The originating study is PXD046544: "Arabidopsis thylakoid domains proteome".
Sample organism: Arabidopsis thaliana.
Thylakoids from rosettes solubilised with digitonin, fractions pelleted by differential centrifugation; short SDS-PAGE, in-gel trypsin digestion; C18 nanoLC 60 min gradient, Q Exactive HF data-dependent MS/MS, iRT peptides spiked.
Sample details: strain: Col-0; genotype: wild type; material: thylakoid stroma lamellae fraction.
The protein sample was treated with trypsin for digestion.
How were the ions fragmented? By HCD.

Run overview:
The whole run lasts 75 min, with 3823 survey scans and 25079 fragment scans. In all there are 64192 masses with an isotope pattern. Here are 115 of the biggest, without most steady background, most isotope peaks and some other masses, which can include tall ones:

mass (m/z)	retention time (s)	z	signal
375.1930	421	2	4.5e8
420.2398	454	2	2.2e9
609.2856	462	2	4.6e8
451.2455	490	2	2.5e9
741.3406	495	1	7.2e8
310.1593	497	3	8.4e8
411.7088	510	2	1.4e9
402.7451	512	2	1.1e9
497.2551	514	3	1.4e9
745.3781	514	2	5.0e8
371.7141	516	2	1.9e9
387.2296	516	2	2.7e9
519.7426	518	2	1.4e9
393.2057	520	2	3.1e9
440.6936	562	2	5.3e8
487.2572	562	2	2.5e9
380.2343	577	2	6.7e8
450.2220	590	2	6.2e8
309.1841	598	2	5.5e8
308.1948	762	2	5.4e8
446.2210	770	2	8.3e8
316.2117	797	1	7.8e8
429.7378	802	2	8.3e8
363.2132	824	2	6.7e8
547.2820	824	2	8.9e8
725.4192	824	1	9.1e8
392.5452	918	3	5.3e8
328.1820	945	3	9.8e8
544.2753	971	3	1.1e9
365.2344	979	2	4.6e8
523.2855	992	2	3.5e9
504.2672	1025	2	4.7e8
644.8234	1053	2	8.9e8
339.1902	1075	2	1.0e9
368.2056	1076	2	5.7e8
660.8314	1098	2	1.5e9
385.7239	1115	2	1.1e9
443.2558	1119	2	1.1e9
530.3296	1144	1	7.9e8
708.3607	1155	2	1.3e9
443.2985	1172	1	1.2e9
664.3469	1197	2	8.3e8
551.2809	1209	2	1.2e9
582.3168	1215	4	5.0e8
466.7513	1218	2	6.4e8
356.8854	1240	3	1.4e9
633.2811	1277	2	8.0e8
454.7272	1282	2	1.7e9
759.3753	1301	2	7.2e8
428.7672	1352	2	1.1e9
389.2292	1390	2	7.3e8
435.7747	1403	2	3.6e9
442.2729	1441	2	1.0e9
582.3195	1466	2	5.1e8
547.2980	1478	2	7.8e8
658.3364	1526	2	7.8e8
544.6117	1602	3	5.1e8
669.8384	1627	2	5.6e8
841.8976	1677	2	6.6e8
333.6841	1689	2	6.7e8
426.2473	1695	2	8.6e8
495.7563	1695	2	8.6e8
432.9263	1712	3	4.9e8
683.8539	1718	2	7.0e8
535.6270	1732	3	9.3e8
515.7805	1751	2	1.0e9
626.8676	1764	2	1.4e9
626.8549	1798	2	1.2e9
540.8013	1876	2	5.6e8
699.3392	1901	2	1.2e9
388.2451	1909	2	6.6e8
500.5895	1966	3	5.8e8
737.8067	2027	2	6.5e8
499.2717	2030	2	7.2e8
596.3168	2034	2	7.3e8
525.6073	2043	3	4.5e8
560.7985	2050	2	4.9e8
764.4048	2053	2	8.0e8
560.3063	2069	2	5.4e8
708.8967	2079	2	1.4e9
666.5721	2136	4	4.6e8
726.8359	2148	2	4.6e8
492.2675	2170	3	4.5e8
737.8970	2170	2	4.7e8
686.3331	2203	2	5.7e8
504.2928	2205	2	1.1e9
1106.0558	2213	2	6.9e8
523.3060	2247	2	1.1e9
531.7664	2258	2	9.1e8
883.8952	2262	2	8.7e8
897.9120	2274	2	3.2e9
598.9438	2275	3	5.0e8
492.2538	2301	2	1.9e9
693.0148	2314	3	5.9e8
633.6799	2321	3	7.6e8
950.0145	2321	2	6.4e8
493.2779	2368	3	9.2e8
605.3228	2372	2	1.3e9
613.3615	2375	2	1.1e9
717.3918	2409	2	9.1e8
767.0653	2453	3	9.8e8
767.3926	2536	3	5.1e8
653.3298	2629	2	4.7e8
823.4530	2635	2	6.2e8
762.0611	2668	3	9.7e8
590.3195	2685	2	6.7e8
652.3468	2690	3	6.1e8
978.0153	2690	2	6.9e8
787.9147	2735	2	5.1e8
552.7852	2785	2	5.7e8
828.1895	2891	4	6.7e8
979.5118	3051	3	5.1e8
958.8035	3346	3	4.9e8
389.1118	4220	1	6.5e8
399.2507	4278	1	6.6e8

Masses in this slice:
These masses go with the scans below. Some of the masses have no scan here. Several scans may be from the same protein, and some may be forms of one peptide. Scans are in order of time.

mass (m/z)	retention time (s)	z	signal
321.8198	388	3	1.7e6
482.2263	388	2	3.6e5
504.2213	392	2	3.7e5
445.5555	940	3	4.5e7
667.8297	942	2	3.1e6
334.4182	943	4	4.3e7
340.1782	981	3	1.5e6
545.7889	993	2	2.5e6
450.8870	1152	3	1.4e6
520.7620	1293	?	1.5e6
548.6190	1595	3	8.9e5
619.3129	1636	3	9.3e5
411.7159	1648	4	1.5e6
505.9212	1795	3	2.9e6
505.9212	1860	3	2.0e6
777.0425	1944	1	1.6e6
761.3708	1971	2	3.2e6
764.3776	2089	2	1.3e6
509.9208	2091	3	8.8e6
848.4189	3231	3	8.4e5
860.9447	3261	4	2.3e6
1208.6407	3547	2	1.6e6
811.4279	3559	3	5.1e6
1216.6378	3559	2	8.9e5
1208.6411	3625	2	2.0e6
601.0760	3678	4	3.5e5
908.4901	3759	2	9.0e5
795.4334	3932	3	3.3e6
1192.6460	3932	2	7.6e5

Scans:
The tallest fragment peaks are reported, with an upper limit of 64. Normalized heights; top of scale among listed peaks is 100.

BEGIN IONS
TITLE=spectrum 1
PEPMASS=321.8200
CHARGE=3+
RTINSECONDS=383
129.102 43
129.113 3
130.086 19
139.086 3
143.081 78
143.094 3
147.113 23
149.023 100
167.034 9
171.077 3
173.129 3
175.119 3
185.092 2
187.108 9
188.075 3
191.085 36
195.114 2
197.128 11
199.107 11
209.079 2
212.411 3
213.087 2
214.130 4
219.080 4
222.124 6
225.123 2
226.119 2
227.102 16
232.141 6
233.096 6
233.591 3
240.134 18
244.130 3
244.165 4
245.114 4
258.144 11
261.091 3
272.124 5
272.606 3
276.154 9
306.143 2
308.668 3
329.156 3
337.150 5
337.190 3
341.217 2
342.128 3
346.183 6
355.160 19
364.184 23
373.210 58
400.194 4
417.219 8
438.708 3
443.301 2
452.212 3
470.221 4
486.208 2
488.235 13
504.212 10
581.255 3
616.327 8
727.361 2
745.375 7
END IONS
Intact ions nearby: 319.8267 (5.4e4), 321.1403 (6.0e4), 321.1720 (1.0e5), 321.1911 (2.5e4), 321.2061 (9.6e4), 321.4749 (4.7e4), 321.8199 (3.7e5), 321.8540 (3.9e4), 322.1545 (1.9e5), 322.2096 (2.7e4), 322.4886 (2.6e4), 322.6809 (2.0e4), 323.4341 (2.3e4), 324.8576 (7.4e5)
Match: SMEKDPEK [very strong, 99%]
From: Chlorophyll a-b binding protein 6, chloroplastic (LHCA1, Q01667)
Identified fragments: y3 at 373.210 | y1-H2O at 129.102 | a2 at 191.085 | y6-H2O++ at 364.184 | y1 at 147.113 | y1-NH3 at 130.086 | y4 at 488.235 | y2-H2O at 258.144 | internal MEKD at 504.212 | y3++ at 187.108 | y2 at 276.154 | y5 at 616.327 | y6 at 745.375 | b2 at 219.080 | y4-H2O at 470.221 | y5++ at 308.668 | internal DPE at 342.128 | y7++ at 438.708 | y6-H2O at 727.361

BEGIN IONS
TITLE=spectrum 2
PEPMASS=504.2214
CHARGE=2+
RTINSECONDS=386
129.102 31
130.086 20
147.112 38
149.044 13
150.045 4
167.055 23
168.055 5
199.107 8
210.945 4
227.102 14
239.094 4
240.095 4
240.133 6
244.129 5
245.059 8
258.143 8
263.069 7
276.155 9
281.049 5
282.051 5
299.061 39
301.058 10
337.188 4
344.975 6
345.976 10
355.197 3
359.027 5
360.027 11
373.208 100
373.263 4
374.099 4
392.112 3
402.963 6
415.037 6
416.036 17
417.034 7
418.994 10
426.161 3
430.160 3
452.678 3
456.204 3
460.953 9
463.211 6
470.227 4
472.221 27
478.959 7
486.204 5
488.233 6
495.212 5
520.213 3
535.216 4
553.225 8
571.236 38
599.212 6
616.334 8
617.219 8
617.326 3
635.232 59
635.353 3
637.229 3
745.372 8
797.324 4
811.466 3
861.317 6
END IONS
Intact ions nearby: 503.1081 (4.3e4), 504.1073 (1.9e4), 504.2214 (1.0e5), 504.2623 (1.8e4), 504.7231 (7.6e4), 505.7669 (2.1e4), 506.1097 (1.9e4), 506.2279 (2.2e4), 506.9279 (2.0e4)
Relative to scan 1, the neutral mass is about 43.99 Da heavier. Recurring here: that scan's y1, y2, y3, y4, y5 and y6. Moved by the same mass: that scan's b2 to 263.069.
Match: (+27.99)-SM(+15.99)EKDPEK [strong, 85%] or S(+27.99)M(+15.99)EKDPEK [very weak, 5%]
From: Chlorophyll a-b binding protein 6, chloroplastic (LHCA1, Q01667)
Identified fragments for the first candidate: y3 at 373.208 | b5 at 635.232 | b5-CH4SO at 571.236 | y1 at 147.112 | y1-H2O at 129.102 | precursor-CH4SO++ at 472.221 | y1-NH3 at 130.086 | internal PE at 227.102 | y2 at 276.155 | b2-H2O at 245.059 | b5-H2O at 617.219 | y6 at 745.372 | y5 at 616.334 | internal PE-CO at 199.107 | y2-H2O at 258.143 | b2 at 263.069 | y4 at 488.233 | precursor-H2O++ at 495.212 | internal KD at 244.129 | b3-H2O at 374.099 | y4-H2O at 470.227 | b3 at 392.112 | y3-H2O at 355.197

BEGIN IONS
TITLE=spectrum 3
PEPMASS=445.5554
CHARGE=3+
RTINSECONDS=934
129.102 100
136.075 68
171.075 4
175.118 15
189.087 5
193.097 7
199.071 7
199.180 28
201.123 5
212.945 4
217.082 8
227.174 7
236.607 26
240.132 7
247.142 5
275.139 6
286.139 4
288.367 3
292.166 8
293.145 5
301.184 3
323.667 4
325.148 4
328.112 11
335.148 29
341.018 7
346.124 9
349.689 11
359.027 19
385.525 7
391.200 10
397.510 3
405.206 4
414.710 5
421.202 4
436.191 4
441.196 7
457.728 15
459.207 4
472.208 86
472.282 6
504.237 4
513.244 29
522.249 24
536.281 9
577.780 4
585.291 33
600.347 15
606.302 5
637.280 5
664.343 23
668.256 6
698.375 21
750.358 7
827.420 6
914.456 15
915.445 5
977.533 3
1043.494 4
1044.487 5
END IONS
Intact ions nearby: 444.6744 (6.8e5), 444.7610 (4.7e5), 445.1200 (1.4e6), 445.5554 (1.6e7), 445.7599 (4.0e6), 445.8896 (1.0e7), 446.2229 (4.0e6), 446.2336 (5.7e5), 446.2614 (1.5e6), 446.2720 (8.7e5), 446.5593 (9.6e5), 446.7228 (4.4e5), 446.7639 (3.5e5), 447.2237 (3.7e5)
Match: YKESELIHC(+57.02)R [very strong, 99%]
From: Chlorophyll a-b binding protein 6, chloroplastic (LHCA1, Q01667)
Identified fragments: y3 at 472.208 | Y immonium at 136.075 | y4 at 585.291 | y2 at 335.148 | y8-H2O++ at 513.244 | internal LI-CO at 199.180 | y3++ at 236.607 | y8++ at 522.249 | y5 at 698.375 | y7++ at 457.728 | y7 at 914.456 | y1 at 175.118 | y5++ at 349.689 | internal ESE-H2O at 328.112 | y9+++ at 391.200 | internal ESE at 346.124 | internal ES at 217.082 | b2 at 292.166 | b6 at 750.358 | internal ES-H2O at 199.071 | internal LI at 227.174 | b2-NH3 at 275.139 | y6 at 827.420 | b5 at 637.280 | internal ES-CO at 189.087 | y4++ at 293.145 | y9-NH3++ at 577.780 | b3 at 421.202 | internal ESEL at 459.207 | y8 at 1043.494 | y6-H2O++ at 405.206

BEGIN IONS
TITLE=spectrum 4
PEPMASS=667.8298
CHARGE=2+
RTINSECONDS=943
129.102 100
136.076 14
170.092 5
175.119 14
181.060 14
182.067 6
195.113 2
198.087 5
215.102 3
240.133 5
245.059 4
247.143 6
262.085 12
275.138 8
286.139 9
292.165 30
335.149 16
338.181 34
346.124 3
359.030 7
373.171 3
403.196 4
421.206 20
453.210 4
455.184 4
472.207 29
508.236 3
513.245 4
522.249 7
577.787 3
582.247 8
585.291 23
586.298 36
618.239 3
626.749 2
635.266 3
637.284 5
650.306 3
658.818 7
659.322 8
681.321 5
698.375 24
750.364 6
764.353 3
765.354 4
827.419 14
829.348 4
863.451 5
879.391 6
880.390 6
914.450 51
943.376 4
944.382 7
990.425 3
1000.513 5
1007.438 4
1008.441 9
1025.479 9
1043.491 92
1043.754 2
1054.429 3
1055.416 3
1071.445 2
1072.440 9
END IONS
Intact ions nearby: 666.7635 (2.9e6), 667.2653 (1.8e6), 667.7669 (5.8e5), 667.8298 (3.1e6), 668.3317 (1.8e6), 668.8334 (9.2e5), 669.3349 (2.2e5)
Same neutral mass as scan 3, at another charge and at about the same time. Recurring here: scan 3's y2, y3, y4, y5, y6, y7, y8 and y8++.
Match: YKESELIHC(+57.02)R [very strong, 99%]
From: Chlorophyll a-b binding protein 6, chloroplastic (LHCA1, Q01667)
Identified fragments: y8 at 1043.491 | y7 at 914.450 | y9++ at 586.298 | b2 at 292.165 | y3 at 472.207 | y5 at 698.375 | y4 at 585.291 | b3 at 421.206 | y2 at 335.149 | Y immonium at 136.076 | y6 at 827.419 | y1 at 175.119 | y8-H2O at 1025.479 | precursor-H2O++ isotope at 659.322 | b2-NH3 at 275.138 | precursor-H2O++ at 658.818 | y8++ at 522.249 | b6 at 750.364 | b8 at 1000.513 | b7 at 863.451 | b5 at 637.284 | b3-H2O at 403.196 | y8-H2O++ at 513.245 | y3-NH3 at 455.184 | y9-NH3++ at 577.787 | internal ESE at 346.124 | b4 at 508.236
Further peaks fit a co-eluting peptide: NM(+15.99)QDM(+15.99)VEDYR [z=2] - b2 at 262.085 | y2 at 338.181 | y3 at 453.210 | y4 at 582.247 | y5 at 681.321 | y7 at 943.376 | y8 at 1071.445

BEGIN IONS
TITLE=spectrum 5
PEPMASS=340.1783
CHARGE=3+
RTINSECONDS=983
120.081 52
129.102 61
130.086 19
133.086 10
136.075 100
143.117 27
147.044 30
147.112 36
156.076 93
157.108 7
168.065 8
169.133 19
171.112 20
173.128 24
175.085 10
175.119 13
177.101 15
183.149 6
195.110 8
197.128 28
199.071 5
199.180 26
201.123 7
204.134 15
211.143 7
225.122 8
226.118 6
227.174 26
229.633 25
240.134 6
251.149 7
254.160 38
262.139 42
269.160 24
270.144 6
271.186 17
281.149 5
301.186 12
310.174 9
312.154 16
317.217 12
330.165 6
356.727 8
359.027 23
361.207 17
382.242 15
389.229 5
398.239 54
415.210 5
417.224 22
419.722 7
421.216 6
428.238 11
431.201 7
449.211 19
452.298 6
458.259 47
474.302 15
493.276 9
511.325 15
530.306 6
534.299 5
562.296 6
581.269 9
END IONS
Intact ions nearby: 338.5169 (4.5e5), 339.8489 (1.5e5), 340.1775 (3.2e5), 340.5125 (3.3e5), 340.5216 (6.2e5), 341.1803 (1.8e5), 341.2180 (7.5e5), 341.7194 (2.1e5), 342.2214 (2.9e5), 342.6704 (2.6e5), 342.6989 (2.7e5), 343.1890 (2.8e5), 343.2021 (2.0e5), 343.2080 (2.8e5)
Compared with scan 3, this peptide measures about 316.13 Da lighter. Moved by the same mass: that scan's y3 to 156.076 (y1 here), y4 to 269.160 (y2 here), y5 to 382.242 (y3 here).
Match: YKESELIH [very strong, 98%]
From: Chlorophyll a-b binding protein 6, chloroplastic (LHCA1, Q01667)
Identified fragments: Y immonium at 136.075 | y1 at 156.076 | y2 at 269.160 | internal SEL-H2O at 312.154 | y3 at 382.242 | y7++ at 428.238 | y4-H2O at 493.276 | y7-NH3++ at 419.722 | y2-H2O at 251.149 | internal SEL at 330.165 | b3 at 421.216

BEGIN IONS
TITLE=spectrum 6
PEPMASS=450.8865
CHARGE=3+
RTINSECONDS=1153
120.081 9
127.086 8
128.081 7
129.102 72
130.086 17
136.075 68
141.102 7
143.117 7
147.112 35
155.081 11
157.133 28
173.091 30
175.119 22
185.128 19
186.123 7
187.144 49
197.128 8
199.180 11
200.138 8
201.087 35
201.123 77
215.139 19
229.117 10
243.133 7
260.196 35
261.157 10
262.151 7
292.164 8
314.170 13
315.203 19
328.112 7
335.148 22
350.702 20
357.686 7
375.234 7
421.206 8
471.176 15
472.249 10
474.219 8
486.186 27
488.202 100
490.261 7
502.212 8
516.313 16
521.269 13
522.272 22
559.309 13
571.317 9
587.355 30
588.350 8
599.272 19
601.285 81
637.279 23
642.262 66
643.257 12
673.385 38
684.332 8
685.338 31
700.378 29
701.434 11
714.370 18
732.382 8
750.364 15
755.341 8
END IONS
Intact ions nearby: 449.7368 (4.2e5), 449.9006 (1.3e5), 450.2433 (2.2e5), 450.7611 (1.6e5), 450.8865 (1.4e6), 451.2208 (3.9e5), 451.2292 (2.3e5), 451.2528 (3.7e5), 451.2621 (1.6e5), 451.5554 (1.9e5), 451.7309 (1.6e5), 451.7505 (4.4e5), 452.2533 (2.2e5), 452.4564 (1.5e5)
Relative to scan 4, the neutral mass is about 15.99 Da heavier. The peaks in common include that scan's b2, b3, b5, b6, y1 and y2. Moved by the same mass: that scan's y3 to 488.202, y4 to 601.285, y5 to 714.370.
Match: YKESELIH(+15.99)C(+57.02)R [strong, 90%]
From: Chlorophyll a-b binding protein 6, chloroplastic (LHCA1, Q01667)
Identified fragments: y3 at 488.202 | y4 at 601.285 | Y immonium at 136.075 | b5 at 637.279 | y2 at 335.148 | y1 at 175.119 | y5 at 714.370 | y3-NH3 at 471.176 | b6 at 750.364 | b2 at 292.164 | internal KESE at 474.219 | b3 at 421.206 | y5++ at 357.686

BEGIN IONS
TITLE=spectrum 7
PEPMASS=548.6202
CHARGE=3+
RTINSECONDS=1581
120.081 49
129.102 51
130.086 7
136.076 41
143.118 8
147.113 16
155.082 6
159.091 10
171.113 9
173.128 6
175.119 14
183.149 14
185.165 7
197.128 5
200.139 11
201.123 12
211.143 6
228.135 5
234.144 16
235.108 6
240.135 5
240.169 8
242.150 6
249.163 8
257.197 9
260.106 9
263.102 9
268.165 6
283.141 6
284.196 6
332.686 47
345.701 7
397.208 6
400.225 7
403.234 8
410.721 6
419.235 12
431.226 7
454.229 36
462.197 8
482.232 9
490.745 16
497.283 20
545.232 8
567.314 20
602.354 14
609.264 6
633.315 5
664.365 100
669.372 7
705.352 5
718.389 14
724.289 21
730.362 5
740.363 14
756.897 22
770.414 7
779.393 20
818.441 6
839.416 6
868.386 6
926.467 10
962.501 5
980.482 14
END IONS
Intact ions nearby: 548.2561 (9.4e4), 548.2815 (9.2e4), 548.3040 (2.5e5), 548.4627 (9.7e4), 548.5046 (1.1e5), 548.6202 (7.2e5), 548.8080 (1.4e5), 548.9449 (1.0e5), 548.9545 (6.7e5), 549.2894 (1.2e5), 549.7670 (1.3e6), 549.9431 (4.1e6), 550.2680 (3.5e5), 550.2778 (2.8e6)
Match: KKYP(+15.99)GGAFDPLGYSK [moderate, 70%] or anything else [very weak, 30%]
From: Chlorophyll a-b binding protein 6, chloroplastic (LHCA1, Q01667), if the peptide is right
Identified fragments: y6 at 664.365 | b2++ at 129.102 | F immonium at 120.081 | y6++ at 332.686 | Y immonium at 136.076 | y4 at 454.229 | y7 at 779.393 | y5 at 567.314 | b9++ at 490.745 | y1 at 147.113 | y2 at 234.144 | b9 at 980.482 | b7 at 718.389 | b14-H2O++ at 740.363 | internal PL-CO at 183.149 | y8 at 926.467 | b9-NH3++ at 482.232 | internal FD at 263.102 | b2 at 257.197 | internal LG at 171.113 | internal LG-CO at 143.118 | b3-NH3 at 403.234 | b2-NH3 at 240.169 | y1-NH3 at 130.086 | internal PLGY at 431.226 | internal FD-CO at 235.108 | internal PLG at 268.165 | internal PL at 211.143 | y3 at 397.208

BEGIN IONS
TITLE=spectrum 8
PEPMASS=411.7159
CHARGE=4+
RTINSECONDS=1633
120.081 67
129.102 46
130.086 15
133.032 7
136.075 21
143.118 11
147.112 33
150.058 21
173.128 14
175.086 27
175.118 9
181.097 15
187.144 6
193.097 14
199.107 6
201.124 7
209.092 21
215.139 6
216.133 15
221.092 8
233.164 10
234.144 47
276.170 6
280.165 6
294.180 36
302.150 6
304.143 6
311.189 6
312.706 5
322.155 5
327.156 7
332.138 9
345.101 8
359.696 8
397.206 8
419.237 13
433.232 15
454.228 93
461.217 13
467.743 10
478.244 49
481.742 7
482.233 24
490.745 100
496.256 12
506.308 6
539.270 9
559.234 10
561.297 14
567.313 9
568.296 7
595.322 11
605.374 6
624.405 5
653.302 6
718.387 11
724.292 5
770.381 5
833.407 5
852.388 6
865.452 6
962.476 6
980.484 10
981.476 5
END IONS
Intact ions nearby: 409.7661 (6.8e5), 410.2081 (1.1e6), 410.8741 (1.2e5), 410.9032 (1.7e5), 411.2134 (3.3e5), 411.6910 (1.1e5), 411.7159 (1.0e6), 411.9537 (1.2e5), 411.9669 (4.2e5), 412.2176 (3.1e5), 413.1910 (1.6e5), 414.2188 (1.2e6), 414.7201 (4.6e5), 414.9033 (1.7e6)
Match: KKYP(+15.99)GGAFDPLGYSK [moderate, 70%] or anything else [very weak, 30%]
From: Chlorophyll a-b binding protein 6, chloroplastic (LHCA1, Q01667), if the peptide is right
Identified fragments: b9++ at 490.745 | y4 at 454.228 | F immonium at 120.081 | y2 at 234.144 | b2++ at 129.102 | y1 at 147.112 | b9-NH3++ at 482.233 | Y immonium at 136.075 | b8++ at 433.232 | y2-H2O at 216.133 | y1-NH3 at 130.086 | internal GY-CO at 193.097 | b7 at 718.387 | b9 at 980.484 | y5 at 567.313 | b10++ at 539.270 | y3 at 397.206 | b7++ at 359.696 | internal GY at 221.092 | b9-H2O++ at 481.742 | y3++ at 199.107 | b8 at 865.452 | b9-H2O at 962.476

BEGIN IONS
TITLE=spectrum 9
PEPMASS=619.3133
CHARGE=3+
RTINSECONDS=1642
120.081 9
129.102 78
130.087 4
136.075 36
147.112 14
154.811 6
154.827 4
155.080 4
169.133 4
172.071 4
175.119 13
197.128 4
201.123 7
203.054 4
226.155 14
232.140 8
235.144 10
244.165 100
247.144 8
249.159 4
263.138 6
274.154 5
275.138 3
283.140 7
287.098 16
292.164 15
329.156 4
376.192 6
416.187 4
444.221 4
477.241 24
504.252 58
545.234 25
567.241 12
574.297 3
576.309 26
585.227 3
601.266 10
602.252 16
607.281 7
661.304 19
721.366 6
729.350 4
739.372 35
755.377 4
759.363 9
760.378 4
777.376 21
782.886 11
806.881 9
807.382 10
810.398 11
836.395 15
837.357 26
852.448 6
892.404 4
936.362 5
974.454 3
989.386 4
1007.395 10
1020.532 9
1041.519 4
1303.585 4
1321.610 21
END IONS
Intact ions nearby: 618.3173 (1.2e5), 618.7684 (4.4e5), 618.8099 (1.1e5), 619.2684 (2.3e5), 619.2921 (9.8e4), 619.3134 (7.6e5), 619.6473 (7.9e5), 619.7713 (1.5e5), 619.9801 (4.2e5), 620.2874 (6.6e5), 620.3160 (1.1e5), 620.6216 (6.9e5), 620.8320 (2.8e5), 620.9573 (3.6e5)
Match: not identified

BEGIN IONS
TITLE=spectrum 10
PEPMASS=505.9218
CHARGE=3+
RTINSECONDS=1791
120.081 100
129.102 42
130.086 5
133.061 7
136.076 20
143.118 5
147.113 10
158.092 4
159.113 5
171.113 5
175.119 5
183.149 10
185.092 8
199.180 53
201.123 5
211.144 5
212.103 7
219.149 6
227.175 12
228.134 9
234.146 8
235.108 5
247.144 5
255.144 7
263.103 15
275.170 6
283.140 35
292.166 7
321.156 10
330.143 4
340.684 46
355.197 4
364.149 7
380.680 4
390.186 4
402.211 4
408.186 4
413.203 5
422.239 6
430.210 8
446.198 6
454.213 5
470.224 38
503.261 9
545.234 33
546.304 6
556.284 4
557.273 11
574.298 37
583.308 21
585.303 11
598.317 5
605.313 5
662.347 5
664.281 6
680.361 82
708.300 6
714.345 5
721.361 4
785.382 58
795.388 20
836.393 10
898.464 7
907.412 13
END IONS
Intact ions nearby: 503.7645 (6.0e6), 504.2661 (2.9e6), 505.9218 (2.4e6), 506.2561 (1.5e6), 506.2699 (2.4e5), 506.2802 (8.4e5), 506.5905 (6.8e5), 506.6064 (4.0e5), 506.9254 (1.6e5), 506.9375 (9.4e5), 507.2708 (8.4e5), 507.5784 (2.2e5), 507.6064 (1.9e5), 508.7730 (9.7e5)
Match: unknown

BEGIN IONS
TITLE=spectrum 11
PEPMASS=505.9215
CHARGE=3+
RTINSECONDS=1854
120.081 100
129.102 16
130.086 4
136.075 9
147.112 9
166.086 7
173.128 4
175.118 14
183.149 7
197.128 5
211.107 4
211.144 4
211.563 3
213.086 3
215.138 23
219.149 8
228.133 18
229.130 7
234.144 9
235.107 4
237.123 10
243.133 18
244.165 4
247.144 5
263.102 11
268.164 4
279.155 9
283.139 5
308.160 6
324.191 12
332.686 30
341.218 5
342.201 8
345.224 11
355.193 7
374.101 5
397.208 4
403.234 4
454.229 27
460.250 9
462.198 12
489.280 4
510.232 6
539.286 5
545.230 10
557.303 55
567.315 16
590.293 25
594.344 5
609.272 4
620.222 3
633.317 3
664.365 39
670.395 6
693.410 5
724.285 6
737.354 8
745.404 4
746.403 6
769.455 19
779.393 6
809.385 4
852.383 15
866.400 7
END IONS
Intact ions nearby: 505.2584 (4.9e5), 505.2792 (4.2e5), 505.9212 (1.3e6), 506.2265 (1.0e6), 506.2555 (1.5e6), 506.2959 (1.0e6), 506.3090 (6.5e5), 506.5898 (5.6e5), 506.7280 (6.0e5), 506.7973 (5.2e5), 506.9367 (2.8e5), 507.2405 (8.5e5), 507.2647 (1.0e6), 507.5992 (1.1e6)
Match: KYP(+15.99)GGAFDPLGYSK [weak, 50%] or anything else [weak, 50%]
From: Chlorophyll a-b binding protein 6, chloroplastic (LHCA1, Q01667), if the peptide is right
Identified fragments: F immonium at 120.081 | y6 at 664.365 | y6++ at 332.686 | y4 at 454.229 | b6 at 590.293 | y1-H2O at 129.102 | y5 at 567.315 | b8 at 852.383 | internal FD at 263.102 | y1 at 147.112 | y2 at 234.144 | Y immonium at 136.075 | b7 at 737.354 | internal PL-CO at 183.149 | y7 at 779.393 | internal FD-CO at 235.107 | internal PLG at 268.164 | y3 at 397.208 | y1-NH3 at 130.086 | internal PL at 211.144 | internal DP at 213.086

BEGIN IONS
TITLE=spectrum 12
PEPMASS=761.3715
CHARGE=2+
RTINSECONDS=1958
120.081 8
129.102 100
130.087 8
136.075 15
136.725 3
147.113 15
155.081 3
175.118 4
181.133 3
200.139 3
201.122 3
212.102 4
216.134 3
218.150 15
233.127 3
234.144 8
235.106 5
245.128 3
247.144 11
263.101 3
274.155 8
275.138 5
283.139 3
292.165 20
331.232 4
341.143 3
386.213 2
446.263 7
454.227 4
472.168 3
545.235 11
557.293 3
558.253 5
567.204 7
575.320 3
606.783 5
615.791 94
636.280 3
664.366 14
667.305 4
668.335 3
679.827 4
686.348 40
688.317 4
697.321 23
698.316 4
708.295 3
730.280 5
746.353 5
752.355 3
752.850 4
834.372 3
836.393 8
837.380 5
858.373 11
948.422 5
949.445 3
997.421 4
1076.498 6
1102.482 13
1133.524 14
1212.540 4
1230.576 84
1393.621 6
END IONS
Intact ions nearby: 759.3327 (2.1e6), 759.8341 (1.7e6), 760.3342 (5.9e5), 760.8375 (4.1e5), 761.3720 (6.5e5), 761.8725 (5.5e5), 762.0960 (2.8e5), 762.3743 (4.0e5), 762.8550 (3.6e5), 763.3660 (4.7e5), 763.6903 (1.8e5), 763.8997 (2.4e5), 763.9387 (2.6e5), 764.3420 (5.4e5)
Match: KYPGGAFDPLGYSK + a sodium ion in place of a proton (+21.982 Da) (site open) [strong, 90%]
From: Chlorophyll a-b binding protein 6, chloroplastic (LHCA1, Q01667)
Identified fragments: y1-H2O at 129.102 | y12++ at 615.791 | y12 at 1230.576 | y13++ at 697.321 | b2 at 292.165 | Y immonium at 136.075 | y1 at 147.113 | y11 at 1133.524 | y6 at 664.366 | b8 at 858.373 | F immonium at 120.081 | y1-NH3 at 130.087 | y2 at 234.144 | b2-H2O at 274.155 | y10 at 1076.498 | b2-NH3 at 275.138 | y12-H2O++ at 606.783 | precursor-NH3++ at 752.850 | y4 at 454.227 | internal PGG at 212.102 | b13++ at 688.317 | internal PGGA at 283.139 | internal PG at 155.081 | y2-H2O at 216.134

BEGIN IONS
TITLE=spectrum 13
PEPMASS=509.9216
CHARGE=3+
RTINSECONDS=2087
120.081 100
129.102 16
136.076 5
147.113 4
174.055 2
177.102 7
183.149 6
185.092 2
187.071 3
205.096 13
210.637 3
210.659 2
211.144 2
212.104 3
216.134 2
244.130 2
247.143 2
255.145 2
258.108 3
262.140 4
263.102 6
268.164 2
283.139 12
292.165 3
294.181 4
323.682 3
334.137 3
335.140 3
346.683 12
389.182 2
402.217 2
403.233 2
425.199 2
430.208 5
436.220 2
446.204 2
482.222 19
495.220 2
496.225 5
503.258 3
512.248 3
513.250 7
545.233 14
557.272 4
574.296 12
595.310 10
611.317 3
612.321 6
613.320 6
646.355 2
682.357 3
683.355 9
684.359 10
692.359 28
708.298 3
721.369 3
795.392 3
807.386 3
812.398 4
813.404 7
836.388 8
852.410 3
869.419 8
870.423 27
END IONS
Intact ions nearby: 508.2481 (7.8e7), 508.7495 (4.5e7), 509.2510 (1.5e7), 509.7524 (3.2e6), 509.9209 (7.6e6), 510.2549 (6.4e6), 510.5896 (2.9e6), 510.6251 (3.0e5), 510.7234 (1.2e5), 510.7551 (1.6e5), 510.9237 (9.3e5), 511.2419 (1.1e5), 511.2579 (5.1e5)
Match: KYPGGAFDPLGYS(+27.99)K [strong, 90%]
From: Chlorophyll a-b binding protein 6, chloroplastic (LHCA1, Q01667)
Identified fragments: F immonium at 120.081 | y6 at 692.359 | y4 at 482.222 | y1-H2O at 129.102 | internal PGGAFD at 545.233 | internal PGGA at 283.139 | y6++ at 346.683 | b6 at 574.296 | y5 at 595.310 | b8 at 836.388 | y9++ at 513.250 | internal PL-CO at 183.149 | internal FD at 263.102 | internal PGGAF at 430.208 | Y immonium at 136.076 | y1 at 147.113 | b6-NH3 at 557.272 | y2 at 262.140 | y7 at 807.386 | b2 at 292.165 | internal AFD at 334.137 | b7 at 721.369 | b5 at 503.258 | internal PGG at 212.104 | y2-H2O at 244.130 | y3 at 425.199 | internal PLG at 268.164 | internal PL at 211.144

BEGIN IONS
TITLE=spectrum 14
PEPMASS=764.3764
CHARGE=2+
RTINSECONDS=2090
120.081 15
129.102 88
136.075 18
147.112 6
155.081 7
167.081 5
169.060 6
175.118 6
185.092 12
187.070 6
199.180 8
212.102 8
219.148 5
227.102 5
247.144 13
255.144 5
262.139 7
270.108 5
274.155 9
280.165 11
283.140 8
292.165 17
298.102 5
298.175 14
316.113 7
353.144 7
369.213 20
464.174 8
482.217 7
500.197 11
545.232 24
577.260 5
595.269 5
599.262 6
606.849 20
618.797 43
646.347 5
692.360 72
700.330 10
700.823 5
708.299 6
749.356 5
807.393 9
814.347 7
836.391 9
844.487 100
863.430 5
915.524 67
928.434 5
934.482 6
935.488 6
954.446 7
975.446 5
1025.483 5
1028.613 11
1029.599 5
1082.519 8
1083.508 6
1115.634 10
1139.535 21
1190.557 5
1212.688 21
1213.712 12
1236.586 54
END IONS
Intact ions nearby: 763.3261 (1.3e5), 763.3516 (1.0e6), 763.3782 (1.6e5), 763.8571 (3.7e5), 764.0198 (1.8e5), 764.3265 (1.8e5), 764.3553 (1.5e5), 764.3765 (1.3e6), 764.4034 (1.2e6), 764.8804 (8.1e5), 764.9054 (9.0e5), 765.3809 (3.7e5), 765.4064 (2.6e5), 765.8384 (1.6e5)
The same neutral mass as scan 13, in a different charge state and at about the same time. Recurring here: scan 13's b2, b8, y1, y2, y6 and y7.
Match: KYPGGAFDPLGYS(+27.99)K [strong, 90%]
From: Chlorophyll a-b binding protein 6, chloroplastic (LHCA1, Q01667)
Identified fragments: y1-H2O at 129.102 | y6 at 692.360 | y12 at 1236.586 | y12++ at 618.797 | internal PGGAFD at 545.232 | y11 at 1139.535 | Y immonium at 136.075 | b2 at 292.165 | F immonium at 120.081 | y13++ at 700.330 | b8 at 836.391 | y7 at 807.393 | b2-H2O at 274.155 | internal PGGA at 283.140 | internal PGG at 212.102 | y10 at 1082.519 | y8 at 954.446 | y2 at 262.139 | y1 at 147.112 | y9 at 1025.483

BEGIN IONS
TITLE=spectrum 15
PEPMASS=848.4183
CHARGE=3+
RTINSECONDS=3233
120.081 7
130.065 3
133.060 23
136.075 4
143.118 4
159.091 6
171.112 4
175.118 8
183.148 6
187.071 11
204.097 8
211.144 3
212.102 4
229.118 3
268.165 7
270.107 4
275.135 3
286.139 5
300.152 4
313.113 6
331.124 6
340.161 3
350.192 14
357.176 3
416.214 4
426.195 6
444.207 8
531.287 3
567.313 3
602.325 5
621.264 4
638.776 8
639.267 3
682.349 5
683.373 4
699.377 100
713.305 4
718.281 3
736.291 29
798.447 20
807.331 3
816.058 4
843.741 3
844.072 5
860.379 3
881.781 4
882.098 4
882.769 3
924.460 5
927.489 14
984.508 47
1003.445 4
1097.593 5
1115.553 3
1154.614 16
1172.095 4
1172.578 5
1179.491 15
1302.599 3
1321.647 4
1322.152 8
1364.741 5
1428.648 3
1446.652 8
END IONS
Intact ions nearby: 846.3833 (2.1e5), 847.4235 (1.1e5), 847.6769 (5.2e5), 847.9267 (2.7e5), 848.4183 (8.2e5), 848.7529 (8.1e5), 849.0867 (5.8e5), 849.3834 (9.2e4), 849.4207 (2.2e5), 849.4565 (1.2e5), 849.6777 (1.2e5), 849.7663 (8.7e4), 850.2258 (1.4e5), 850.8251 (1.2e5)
Match: LDGSAPGDFGFDPLGLGEVPANLER [very strong, 98%]
From: Chlorophyll a-b binding protein 6, chloroplastic (LHCA1, Q01667)
Identified fragments: y6 at 699.377 | y9 at 984.508 | y7 at 798.447 | y11 at 1154.614 | b12 at 1179.491 | y6++ at 350.192 | y8 at 927.489 | internal GE at 187.071 | y1 at 175.118 | b5 at 444.207 | b15 at 1446.652 | internal PLG at 268.165 | F immonium at 120.081 | internal PL-CO at 183.148 | internal DGSA at 331.124 | b5-H2O at 426.195 | y10 at 1097.593 | y5 at 602.325 | y6-NH3 at 682.349 | b3 at 286.139 | y13 at 1364.741 | a5 at 416.214 | internal PGD at 270.107 | internal LG at 171.112 | internal PGDFGF at 621.264 | internal LG-CO at 143.118 | b8 at 713.305 | b15-H2O at 1428.648 | b2 at 229.118 | internal PLGLGE at 567.313 | y4 at 531.287 | internal NLE at 357.176 | internal PL at 211.144 | b9 at 860.379

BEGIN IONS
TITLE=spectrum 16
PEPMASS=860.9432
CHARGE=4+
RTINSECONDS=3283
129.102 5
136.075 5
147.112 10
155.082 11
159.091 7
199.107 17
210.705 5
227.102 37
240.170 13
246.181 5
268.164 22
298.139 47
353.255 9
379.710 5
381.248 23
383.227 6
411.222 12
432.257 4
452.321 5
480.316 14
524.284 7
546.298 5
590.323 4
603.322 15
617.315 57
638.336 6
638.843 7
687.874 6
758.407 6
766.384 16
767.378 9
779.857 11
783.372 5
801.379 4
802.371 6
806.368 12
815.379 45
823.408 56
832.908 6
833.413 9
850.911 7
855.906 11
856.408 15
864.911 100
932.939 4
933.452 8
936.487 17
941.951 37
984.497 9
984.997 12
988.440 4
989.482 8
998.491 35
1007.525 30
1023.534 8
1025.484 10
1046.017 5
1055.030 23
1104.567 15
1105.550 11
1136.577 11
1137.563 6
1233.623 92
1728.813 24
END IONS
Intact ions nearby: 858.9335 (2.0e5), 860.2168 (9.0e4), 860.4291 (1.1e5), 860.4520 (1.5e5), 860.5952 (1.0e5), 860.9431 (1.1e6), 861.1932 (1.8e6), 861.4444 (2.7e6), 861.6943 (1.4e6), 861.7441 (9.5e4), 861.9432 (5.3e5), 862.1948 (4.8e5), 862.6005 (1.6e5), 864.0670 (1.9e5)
Match: ESELIHC(+57.02)RW(+15.99)AM(+15.99)LAVPGILVPEALGYGNWVK [weak, 55%] or ESELIH(+15.99)C(+57.02)RWAM(+15.99)LAVPGILVPEALGYGNWVK [very weak, 10%] or anything else [very weak, 35%]
From: Chlorophyll a-b binding protein 6, chloroplastic (LHCA1, Q01667), if the peptide is right
Identified fragments for the first candidate: b14++ at 864.911 | y11 at 1233.623 | y11++ at 617.315 | y7 at 823.408 | internal PEA at 298.139 | b13++ at 815.379 | internal PE at 227.102 | b16++ at 941.951 | b17++ at 998.491 | y9 at 1007.525 | b14 at 1728.813 | internal LAVP at 381.248 | b18++ at 1055.030 | internal AVP at 268.164 | y8 at 936.487 | internal PE-CO at 199.107 | y6 at 766.384 | y5 at 603.322 | b19++ at 1104.567 | b14-H2O++ isotope at 856.408 | internal PGILV at 480.316 | internal PEAL at 411.222 | b14-H2O++ at 855.906 | b12++ at 779.857 | internal PG at 155.082 | y10 at 1136.577 | b8 at 1025.484 | y1 at 147.112 | b17-H2O++ at 989.482 | W immonium at 159.091 | Y immonium at 136.075 | y2 at 246.181 | y1-H2O at 129.102 | y4 at 546.298 | b18-H2O++ at 1046.017 | b16-H2O++ at 932.939 | y3 at 432.257

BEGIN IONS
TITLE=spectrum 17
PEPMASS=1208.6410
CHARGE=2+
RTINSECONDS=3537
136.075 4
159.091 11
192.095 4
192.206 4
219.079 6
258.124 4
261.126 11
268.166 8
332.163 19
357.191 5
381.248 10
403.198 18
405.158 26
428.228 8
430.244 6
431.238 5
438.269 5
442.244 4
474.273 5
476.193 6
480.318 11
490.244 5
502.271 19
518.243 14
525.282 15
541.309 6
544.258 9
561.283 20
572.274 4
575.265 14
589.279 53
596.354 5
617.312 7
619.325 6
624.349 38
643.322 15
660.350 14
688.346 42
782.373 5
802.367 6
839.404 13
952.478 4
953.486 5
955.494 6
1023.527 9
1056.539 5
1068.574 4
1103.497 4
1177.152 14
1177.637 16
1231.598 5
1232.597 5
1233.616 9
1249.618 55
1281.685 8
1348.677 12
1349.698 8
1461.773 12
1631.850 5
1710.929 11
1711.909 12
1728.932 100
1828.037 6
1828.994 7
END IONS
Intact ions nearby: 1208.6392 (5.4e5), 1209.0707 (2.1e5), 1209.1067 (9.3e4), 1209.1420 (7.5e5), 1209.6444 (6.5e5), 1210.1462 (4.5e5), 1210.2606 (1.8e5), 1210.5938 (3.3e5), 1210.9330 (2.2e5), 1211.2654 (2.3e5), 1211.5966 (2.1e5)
Match: WAM(+15.99)LAVPGILVPEALGYGNW(+15.99)VK [moderate, 70%] or anything else [very weak, 30%]
From: Chlorophyll a-b binding protein 6, chloroplastic (LHCA1, Q01667), if the peptide is right
Identified fragments: y16 at 1728.932 | y11 at 1249.618 | b5 at 589.279 | b6 at 688.346 | b6-CH4SO at 624.349 | b3 at 405.158 | a5 at 561.283 | internal AM(+15.99)L at 332.163 | internal AM(+15.99)LA at 403.198 | b5-CH4SO at 525.282 | a6 at 660.350 | b4 at 518.243 | y7 at 839.404 | y13 at 1461.773 | y12 at 1348.677 | y16-NH3 at 1711.909 | y16-H2O at 1710.929 | internal PGILV at 480.318 | internal M(+15.99)L at 261.126 | W immonium at 159.091 | internal LAVP at 381.248 | y9 at 1023.527 | internal AVP at 268.166 | y5 at 619.325 | internal AM(+15.99) at 219.079 | b9 at 955.494 | y3-H2O at 430.244 | y11-NH3 at 1232.597 | y11-H2O at 1231.598 | y6 at 782.373 | a4 at 490.244 | y15 at 1631.850 | y8 isotope at 953.486 | Y immonium at 136.075 | y8 at 952.478 | b10 at 1068.574 | b2 at 258.124

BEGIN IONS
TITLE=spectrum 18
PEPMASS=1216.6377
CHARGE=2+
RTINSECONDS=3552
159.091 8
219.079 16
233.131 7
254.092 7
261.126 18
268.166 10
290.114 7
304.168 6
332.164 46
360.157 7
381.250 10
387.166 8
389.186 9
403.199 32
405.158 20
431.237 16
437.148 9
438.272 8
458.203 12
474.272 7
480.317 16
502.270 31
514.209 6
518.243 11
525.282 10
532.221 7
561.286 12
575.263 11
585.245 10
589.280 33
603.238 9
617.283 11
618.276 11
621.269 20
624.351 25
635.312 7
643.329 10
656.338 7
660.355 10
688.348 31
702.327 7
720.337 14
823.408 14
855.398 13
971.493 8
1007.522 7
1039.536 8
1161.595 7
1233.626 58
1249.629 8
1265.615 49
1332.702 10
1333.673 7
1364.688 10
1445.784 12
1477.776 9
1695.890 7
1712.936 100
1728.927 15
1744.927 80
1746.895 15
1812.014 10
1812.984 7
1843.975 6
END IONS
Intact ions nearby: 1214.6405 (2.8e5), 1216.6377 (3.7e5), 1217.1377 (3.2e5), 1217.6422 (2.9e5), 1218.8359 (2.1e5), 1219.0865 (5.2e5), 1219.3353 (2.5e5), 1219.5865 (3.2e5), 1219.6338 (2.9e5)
Match: W(+31.99)AM(+15.99)LAVPGILVPEALGYGNWVK [very weak, 35%] or anything else [moderate, 65%]
From: Chlorophyll a-b binding protein 6, chloroplastic (LHCA1, Q01667), if the peptide is right
Identified fragments: y16 at 1712.936 | y11 at 1233.626 | internal AM(+15.99)L at 332.164 | internal AM(+15.99)LA at 403.199 | b5 at 621.269 | internal PGILV at 480.317 | y7 at 823.408 | b6 at 720.337 | y13 at 1445.784 | internal LAVP at 381.250 | y17 at 1812.014 | internal AVP at 268.166 | y12 at 1332.702 | b3 at 437.148 | W immonium at 159.091 | b4-H2O at 532.221 | b2 at 290.114 | b6-H2O at 702.327 | y16-NH3 at 1695.890 | y9 at 1007.522 | b6-CH4SO at 656.338

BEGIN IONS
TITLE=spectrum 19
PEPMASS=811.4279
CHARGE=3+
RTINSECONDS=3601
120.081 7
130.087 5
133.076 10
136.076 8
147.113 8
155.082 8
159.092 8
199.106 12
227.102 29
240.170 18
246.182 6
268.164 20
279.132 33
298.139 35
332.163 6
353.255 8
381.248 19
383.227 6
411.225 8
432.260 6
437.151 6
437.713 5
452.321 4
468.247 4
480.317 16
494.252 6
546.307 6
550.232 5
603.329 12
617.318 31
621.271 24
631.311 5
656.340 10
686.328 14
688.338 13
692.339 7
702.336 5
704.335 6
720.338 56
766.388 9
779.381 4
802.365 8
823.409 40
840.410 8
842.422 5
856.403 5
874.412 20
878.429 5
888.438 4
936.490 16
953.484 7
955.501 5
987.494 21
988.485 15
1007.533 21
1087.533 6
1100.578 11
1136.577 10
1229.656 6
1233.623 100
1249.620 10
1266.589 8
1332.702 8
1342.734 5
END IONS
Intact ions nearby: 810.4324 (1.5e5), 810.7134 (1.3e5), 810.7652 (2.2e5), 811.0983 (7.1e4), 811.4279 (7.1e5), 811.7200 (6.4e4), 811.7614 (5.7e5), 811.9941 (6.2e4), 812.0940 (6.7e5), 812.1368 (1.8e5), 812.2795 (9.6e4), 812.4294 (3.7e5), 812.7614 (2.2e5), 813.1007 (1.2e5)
Match: W(+31.99)AM(+15.99)LAVPGILVPEALGYGNWVK [strong, 85%] or anything else [very weak, 15%]
From: Chlorophyll a-b binding protein 6, chloroplastic (LHCA1, Q01667)
Identified fragments: y11 at 1233.623 | b6 at 720.338 | y7 at 823.409 | internal PEA at 298.139 | y11++ at 617.318 | internal PE at 227.102 | b5 at 621.271 | y9 at 1007.533 | b9 at 987.494 | internal AVP at 268.164 | b8 at 874.412 | internal LAVP at 381.248 | internal PGILV at 480.317 | y8 at 936.490 | internal PE-CO at 199.106 | y5 at 603.329 | b10 at 1100.578 | y10 at 1136.577 | b6-CH4SO at 656.340 | y6 at 766.388 | internal PEAL at 411.225 | y1 at 147.113 | Y immonium at 136.076 | internal PG at 155.082 | W immonium at 159.092 | y12 at 1332.702 | b3 at 437.151 | y4 at 546.307 | y3 at 432.260 | internal AM(+15.99)L at 332.163 | y2 at 246.182 | b8-H2O at 856.403 | b4 at 550.232 | b6-H2O at 702.336 | y1-NH3 at 130.087 | internal PEALGY at 631.311 | internal PEALG at 468.247

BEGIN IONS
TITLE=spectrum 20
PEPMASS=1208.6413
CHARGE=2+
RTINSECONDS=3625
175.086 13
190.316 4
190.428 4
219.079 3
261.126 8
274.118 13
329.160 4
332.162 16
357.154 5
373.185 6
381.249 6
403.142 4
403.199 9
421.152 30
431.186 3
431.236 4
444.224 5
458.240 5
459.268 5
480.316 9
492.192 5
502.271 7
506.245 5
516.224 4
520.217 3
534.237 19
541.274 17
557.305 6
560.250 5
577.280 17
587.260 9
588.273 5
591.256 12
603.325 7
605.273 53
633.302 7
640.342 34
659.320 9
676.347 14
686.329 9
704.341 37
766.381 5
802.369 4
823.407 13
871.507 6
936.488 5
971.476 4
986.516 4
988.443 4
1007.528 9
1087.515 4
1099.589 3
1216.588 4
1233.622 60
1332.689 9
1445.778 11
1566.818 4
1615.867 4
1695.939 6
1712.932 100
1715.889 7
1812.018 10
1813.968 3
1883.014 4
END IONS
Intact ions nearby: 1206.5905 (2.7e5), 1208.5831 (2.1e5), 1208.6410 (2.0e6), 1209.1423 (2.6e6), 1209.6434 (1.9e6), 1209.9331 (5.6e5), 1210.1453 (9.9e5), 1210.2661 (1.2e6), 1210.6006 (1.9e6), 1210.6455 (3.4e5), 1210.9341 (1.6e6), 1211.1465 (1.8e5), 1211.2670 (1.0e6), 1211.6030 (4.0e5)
Compared with scan 19, the neutral mass is about 15.99 Da lighter. Recurring here: that scan's y5, y6, y7, y8, y9, y11 and y12. Moved by the same mass: that scan's b3 to 421.152, b4 to 534.237, b5 to 605.273, b6 to 704.341.
Match: W(+15.99)AM(+15.99)LAVPGILVPEALGYGNWVK [moderate, 75%] or anything else [very weak, 25%]
From: Chlorophyll a-b binding protein 6, chloroplastic (LHCA1, Q01667), if the peptide is right
Identified fragments: y16 at 1712.932 | y11 at 1233.622 | b5 at 605.273 | b6 at 704.341 | b6-CH4SO at 640.342 | b3 at 421.152 | b4 at 534.237 | a5 at 577.280 | b5-CH4SO at 541.274 | internal AM(+15.99)L at 332.162 | a6 at 676.347 | b2 at 274.118 | y7 at 823.407 | a1 at 175.086 | y13 at 1445.778 | internal AM(+15.99)LA at 403.199 | internal PGILV at 480.316 | y12 at 1332.689 | b5-H2O at 587.260 | b6-H2O at 686.329 | y9 at 1007.528 | internal M(+15.99)L at 261.126 | y5 at 603.325 | internal LAVP at 381.249 | a4 at 506.245 | y8 at 936.488 | y6 at 766.381 | b3-CH4SO at 357.154 | b4-H2O at 516.224 | b3-H2O at 403.142 | y15 at 1615.867 | y11-NH3 at 1216.588 | internal AM(+15.99) at 219.079

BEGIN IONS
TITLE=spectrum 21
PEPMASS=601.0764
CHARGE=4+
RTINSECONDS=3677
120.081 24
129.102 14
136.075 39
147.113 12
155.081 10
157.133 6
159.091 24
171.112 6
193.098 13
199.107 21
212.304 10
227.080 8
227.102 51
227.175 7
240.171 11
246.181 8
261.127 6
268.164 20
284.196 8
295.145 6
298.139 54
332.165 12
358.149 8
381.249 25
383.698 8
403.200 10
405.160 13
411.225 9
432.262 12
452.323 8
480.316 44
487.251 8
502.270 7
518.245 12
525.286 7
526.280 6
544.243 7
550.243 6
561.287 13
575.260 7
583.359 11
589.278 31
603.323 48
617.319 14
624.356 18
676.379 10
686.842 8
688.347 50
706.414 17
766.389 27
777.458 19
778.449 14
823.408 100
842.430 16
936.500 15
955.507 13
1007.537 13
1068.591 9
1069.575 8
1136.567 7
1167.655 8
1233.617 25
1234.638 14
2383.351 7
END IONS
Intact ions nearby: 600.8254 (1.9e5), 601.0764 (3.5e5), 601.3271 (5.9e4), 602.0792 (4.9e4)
Match: WAM(+15.99)LAVPGILVPEALGYGNWVK selected as M+1 [moderate, 75%] or W(+15.99)AMLAVPGILVPEALGYGNWVK selected as M+1 [very weak, 20%]
From: Chlorophyll a-b binding protein 6, chloroplastic (LHCA1, Q01667)
Identified fragments for the first candidate: y7 at 823.408 | internal PEA at 298.139 | internal PE at 227.102 | b6 at 688.347 | y5 at 603.323 | internal PGILV at 480.316 | Y immonium at 136.075 | b5 at 589.278 | y6 at 766.389 | y11 at 1233.617 | internal LAVP at 381.249 | W immonium at 159.091 | internal PE-CO at 199.107 | internal AVP at 268.164 | b8 at 842.430 | y8 at 936.500 | y11++ at 617.319 | y1-H2O at 129.102 | y9 at 1007.537 | b3 at 405.160 | a5 at 561.287 | b9 at 955.507 | internal AM(+15.99)L at 332.165 | y1 at 147.113 | y3 at 432.262 | b4 at 518.245 | internal PG at 155.081 | internal AM(+15.99)LA at 403.200 | b10 at 1068.591 | internal PEAL at 411.225 | internal GNW at 358.149 | b11 at 1167.655 | y6++ at 383.698 | internal LAV at 284.196 | y2 at 246.181 | b5-CH4SO at 525.286 | internal IL at 227.175 | y10 at 1136.567 | internal M(+15.99)L at 261.127 | internal AV at 171.112

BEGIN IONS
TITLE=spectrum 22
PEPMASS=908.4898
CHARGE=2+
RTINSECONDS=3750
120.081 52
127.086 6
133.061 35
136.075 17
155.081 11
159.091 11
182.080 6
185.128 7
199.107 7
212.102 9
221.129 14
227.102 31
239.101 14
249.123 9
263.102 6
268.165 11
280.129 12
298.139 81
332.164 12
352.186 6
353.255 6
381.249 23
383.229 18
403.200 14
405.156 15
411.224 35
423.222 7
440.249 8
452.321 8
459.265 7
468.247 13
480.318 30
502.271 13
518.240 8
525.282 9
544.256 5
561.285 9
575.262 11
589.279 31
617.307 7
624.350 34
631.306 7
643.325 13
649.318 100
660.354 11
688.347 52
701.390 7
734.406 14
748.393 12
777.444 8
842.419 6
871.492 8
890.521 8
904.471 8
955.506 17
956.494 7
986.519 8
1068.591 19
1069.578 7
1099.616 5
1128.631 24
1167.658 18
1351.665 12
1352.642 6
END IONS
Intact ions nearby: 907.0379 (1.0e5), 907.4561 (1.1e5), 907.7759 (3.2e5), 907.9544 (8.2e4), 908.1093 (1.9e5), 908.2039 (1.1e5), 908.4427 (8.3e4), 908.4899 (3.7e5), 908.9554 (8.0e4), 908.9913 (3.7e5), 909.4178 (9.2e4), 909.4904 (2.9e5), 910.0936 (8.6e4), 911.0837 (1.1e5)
Match: WAM(+15.99)LAVPGILVPEALGY [moderate, 70%] or W(+15.99)AMLAVPGILVPEALGY [very weak, 30%]
From: Chlorophyll a-b binding protein 6, chloroplastic (LHCA1, Q01667)
Identified fragments for the first candidate: y6 at 649.318 | internal PEA at 298.139 | b6 at 688.347 | internal PEAL at 411.224 | b6-CH4SO at 624.350 | b5 at 589.279 | internal PGILV at 480.318 | y11 at 1128.631 | internal LAVP at 381.249 | b10 at 1068.591 | b11 at 1167.658 | Y immonium at 136.075 | b9 at 955.506 | b3 at 405.156 | internal AM(+15.99)LA at 403.200 | y2 at 239.101 | internal PEALG at 468.247 | y7 at 748.393 | internal AM(+15.99)L at 332.164 | internal PEA-H2O at 280.129 | a6 at 660.354 | internal AVP at 268.165 | W immonium at 159.091 | b5-CH4SO at 525.282 | a5 at 561.285 | b4 at 518.240 | y6-H2O at 631.306 | y4 at 423.222 | y3 at 352.186 | b8 at 842.419 | y1 at 182.080

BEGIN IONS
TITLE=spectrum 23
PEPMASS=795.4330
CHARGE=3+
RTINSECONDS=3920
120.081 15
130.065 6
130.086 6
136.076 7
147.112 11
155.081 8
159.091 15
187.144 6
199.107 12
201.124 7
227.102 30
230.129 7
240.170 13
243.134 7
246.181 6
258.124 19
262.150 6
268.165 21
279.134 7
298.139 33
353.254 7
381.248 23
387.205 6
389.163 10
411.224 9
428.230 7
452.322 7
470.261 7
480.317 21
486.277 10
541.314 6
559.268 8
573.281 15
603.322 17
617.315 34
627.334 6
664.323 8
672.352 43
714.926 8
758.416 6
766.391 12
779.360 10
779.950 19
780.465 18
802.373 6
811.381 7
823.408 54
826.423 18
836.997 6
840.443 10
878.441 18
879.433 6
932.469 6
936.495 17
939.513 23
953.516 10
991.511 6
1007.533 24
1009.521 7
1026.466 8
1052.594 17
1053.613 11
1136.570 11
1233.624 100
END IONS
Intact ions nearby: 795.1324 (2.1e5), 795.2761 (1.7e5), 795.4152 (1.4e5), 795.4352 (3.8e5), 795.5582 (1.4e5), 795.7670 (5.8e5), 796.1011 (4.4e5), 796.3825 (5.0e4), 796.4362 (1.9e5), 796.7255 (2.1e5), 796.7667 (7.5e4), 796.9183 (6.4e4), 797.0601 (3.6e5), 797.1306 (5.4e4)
Compared with scan 19, the neutral mass is about 47.98 Da lighter. Recurring here: scan 19's y5, y6, y7, y8, y9, y10, y11 and y11++. Moved by the same mass: that scan's b3 to 389.163, b5 to 573.281, b6 to 672.352, b8 to 826.423, b9 to 939.513.
Match: WAMLAVPGILVPEALGYGNWVK [very strong, 99%]
From: Chlorophyll a-b binding protein 6, chloroplastic (LHCA1, Q01667)
Identified fragments: y11 at 1233.624 | y7 at 823.408 | b6 at 672.352 | y11++ at 617.315 | internal PEA at 298.139 | internal PE at 227.102 | y9 at 1007.533 | b9 at 939.513 | internal LAVP at 381.248 | internal AVP at 268.165 | internal PGILV at 480.317 | b2 at 258.124 | b8 at 826.423 | y5 at 603.322 | y8 at 936.495 | b10 at 1052.594 | b5 at 573.281 | W immonium at 159.091 | y6 at 766.391 | internal PE-CO at 199.107 | y10 at 1136.570 | y1 at 147.112 | b3 at 389.163 | internal PEAL at 411.224 | internal PG at 155.081 | a2 at 230.129 | Y immonium at 136.076 | y2 at 246.181 | y1-NH3 at 130.086 | internal AMLA at 387.205

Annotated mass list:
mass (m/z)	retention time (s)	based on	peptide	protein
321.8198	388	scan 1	SMEKDPEK	LHCA1
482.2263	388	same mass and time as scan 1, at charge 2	SMEKDPEK	LHCA1
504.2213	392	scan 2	(+27.99)-SM(+15.99)EKDPEK (site uncertain)	LHCA1
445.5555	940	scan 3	YKESELIHC(+57.02)R	LHCA1
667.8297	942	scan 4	YKESELIHC(+57.02)R	LHCA1
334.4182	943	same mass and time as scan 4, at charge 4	YKESELIHC(+57.02)R	LHCA1
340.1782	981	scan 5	YKESELIH	LHCA1
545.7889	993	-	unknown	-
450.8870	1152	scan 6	YKESELIH(+15.99)C(+57.02)R	LHCA1
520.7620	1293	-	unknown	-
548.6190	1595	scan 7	KKYP(+15.99)GGAFDPLGYSK (uncertain)	LHCA1, if the peptide is right
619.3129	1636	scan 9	unknown	-
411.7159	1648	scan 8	KKYP(+15.99)GGAFDPLGYSK (uncertain)	LHCA1, if the peptide is right
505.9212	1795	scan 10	unknown	-
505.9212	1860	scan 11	KYP(+15.99)GGAFDPLGYSK (only a guess)	LHCA1, if the peptide is right
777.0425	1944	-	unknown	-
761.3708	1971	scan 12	KYPGGAFDPLGYSK with a sodium ion in place of a proton (+21.982 Da) (unlocalised)	LHCA1
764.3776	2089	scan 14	KYPGGAFDPLGYS(+27.99)K	LHCA1
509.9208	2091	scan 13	KYPGGAFDPLGYS(+27.99)K	LHCA1
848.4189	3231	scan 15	LDGSAPGDFGFDPLGLGEVPANLER	LHCA1
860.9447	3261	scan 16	ESELIHC(+57.02)RW(+15.99)AM(+15.99)LAVPGILVPEALGYGNWVK (uncertain)	LHCA1, if the peptide is right
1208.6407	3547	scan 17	WAM(+15.99)LAVPGILVPEALGYGNW(+15.99)VK (uncertain)	LHCA1, if the peptide is right
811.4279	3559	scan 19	W(+31.99)AM(+15.99)LAVPGILVPEALGYGNWVK	LHCA1
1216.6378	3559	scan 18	W(+31.99)AM(+15.99)LAVPGILVPEALGYGNWVK (only a guess)	LHCA1, if the peptide is right
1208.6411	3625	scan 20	W(+15.99)AM(+15.99)LAVPGILVPEALGYGNWVK (uncertain)	LHCA1, if the peptide is right
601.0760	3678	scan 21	WAM(+15.99)LAVPGILVPEALGYGNWVK selected as M+1 (site uncertain)	LHCA1
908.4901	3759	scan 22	WAM(+15.99)LAVPGILVPEALGY (site uncertain)	LHCA1
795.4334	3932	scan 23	WAMLAVPGILVPEALGYGNWVK	LHCA1
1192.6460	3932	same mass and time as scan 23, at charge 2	WAMLAVPGILVPEALGYGNWVK	LHCA1

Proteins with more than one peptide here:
- Scans 1, 2, 3, 4, 5, 6, 12, 13, 14, 15, 19, 21, 22 and 23: 7 peptides of Chlorophyll a-b binding protein 6, chloroplastic (LHCA1, Q01667). These scans cover residues 58-114, 157-164 and 166-179 of its 241 residues. Scans 7, 8, 11, 16, 17, 18 and 20 may belong here too.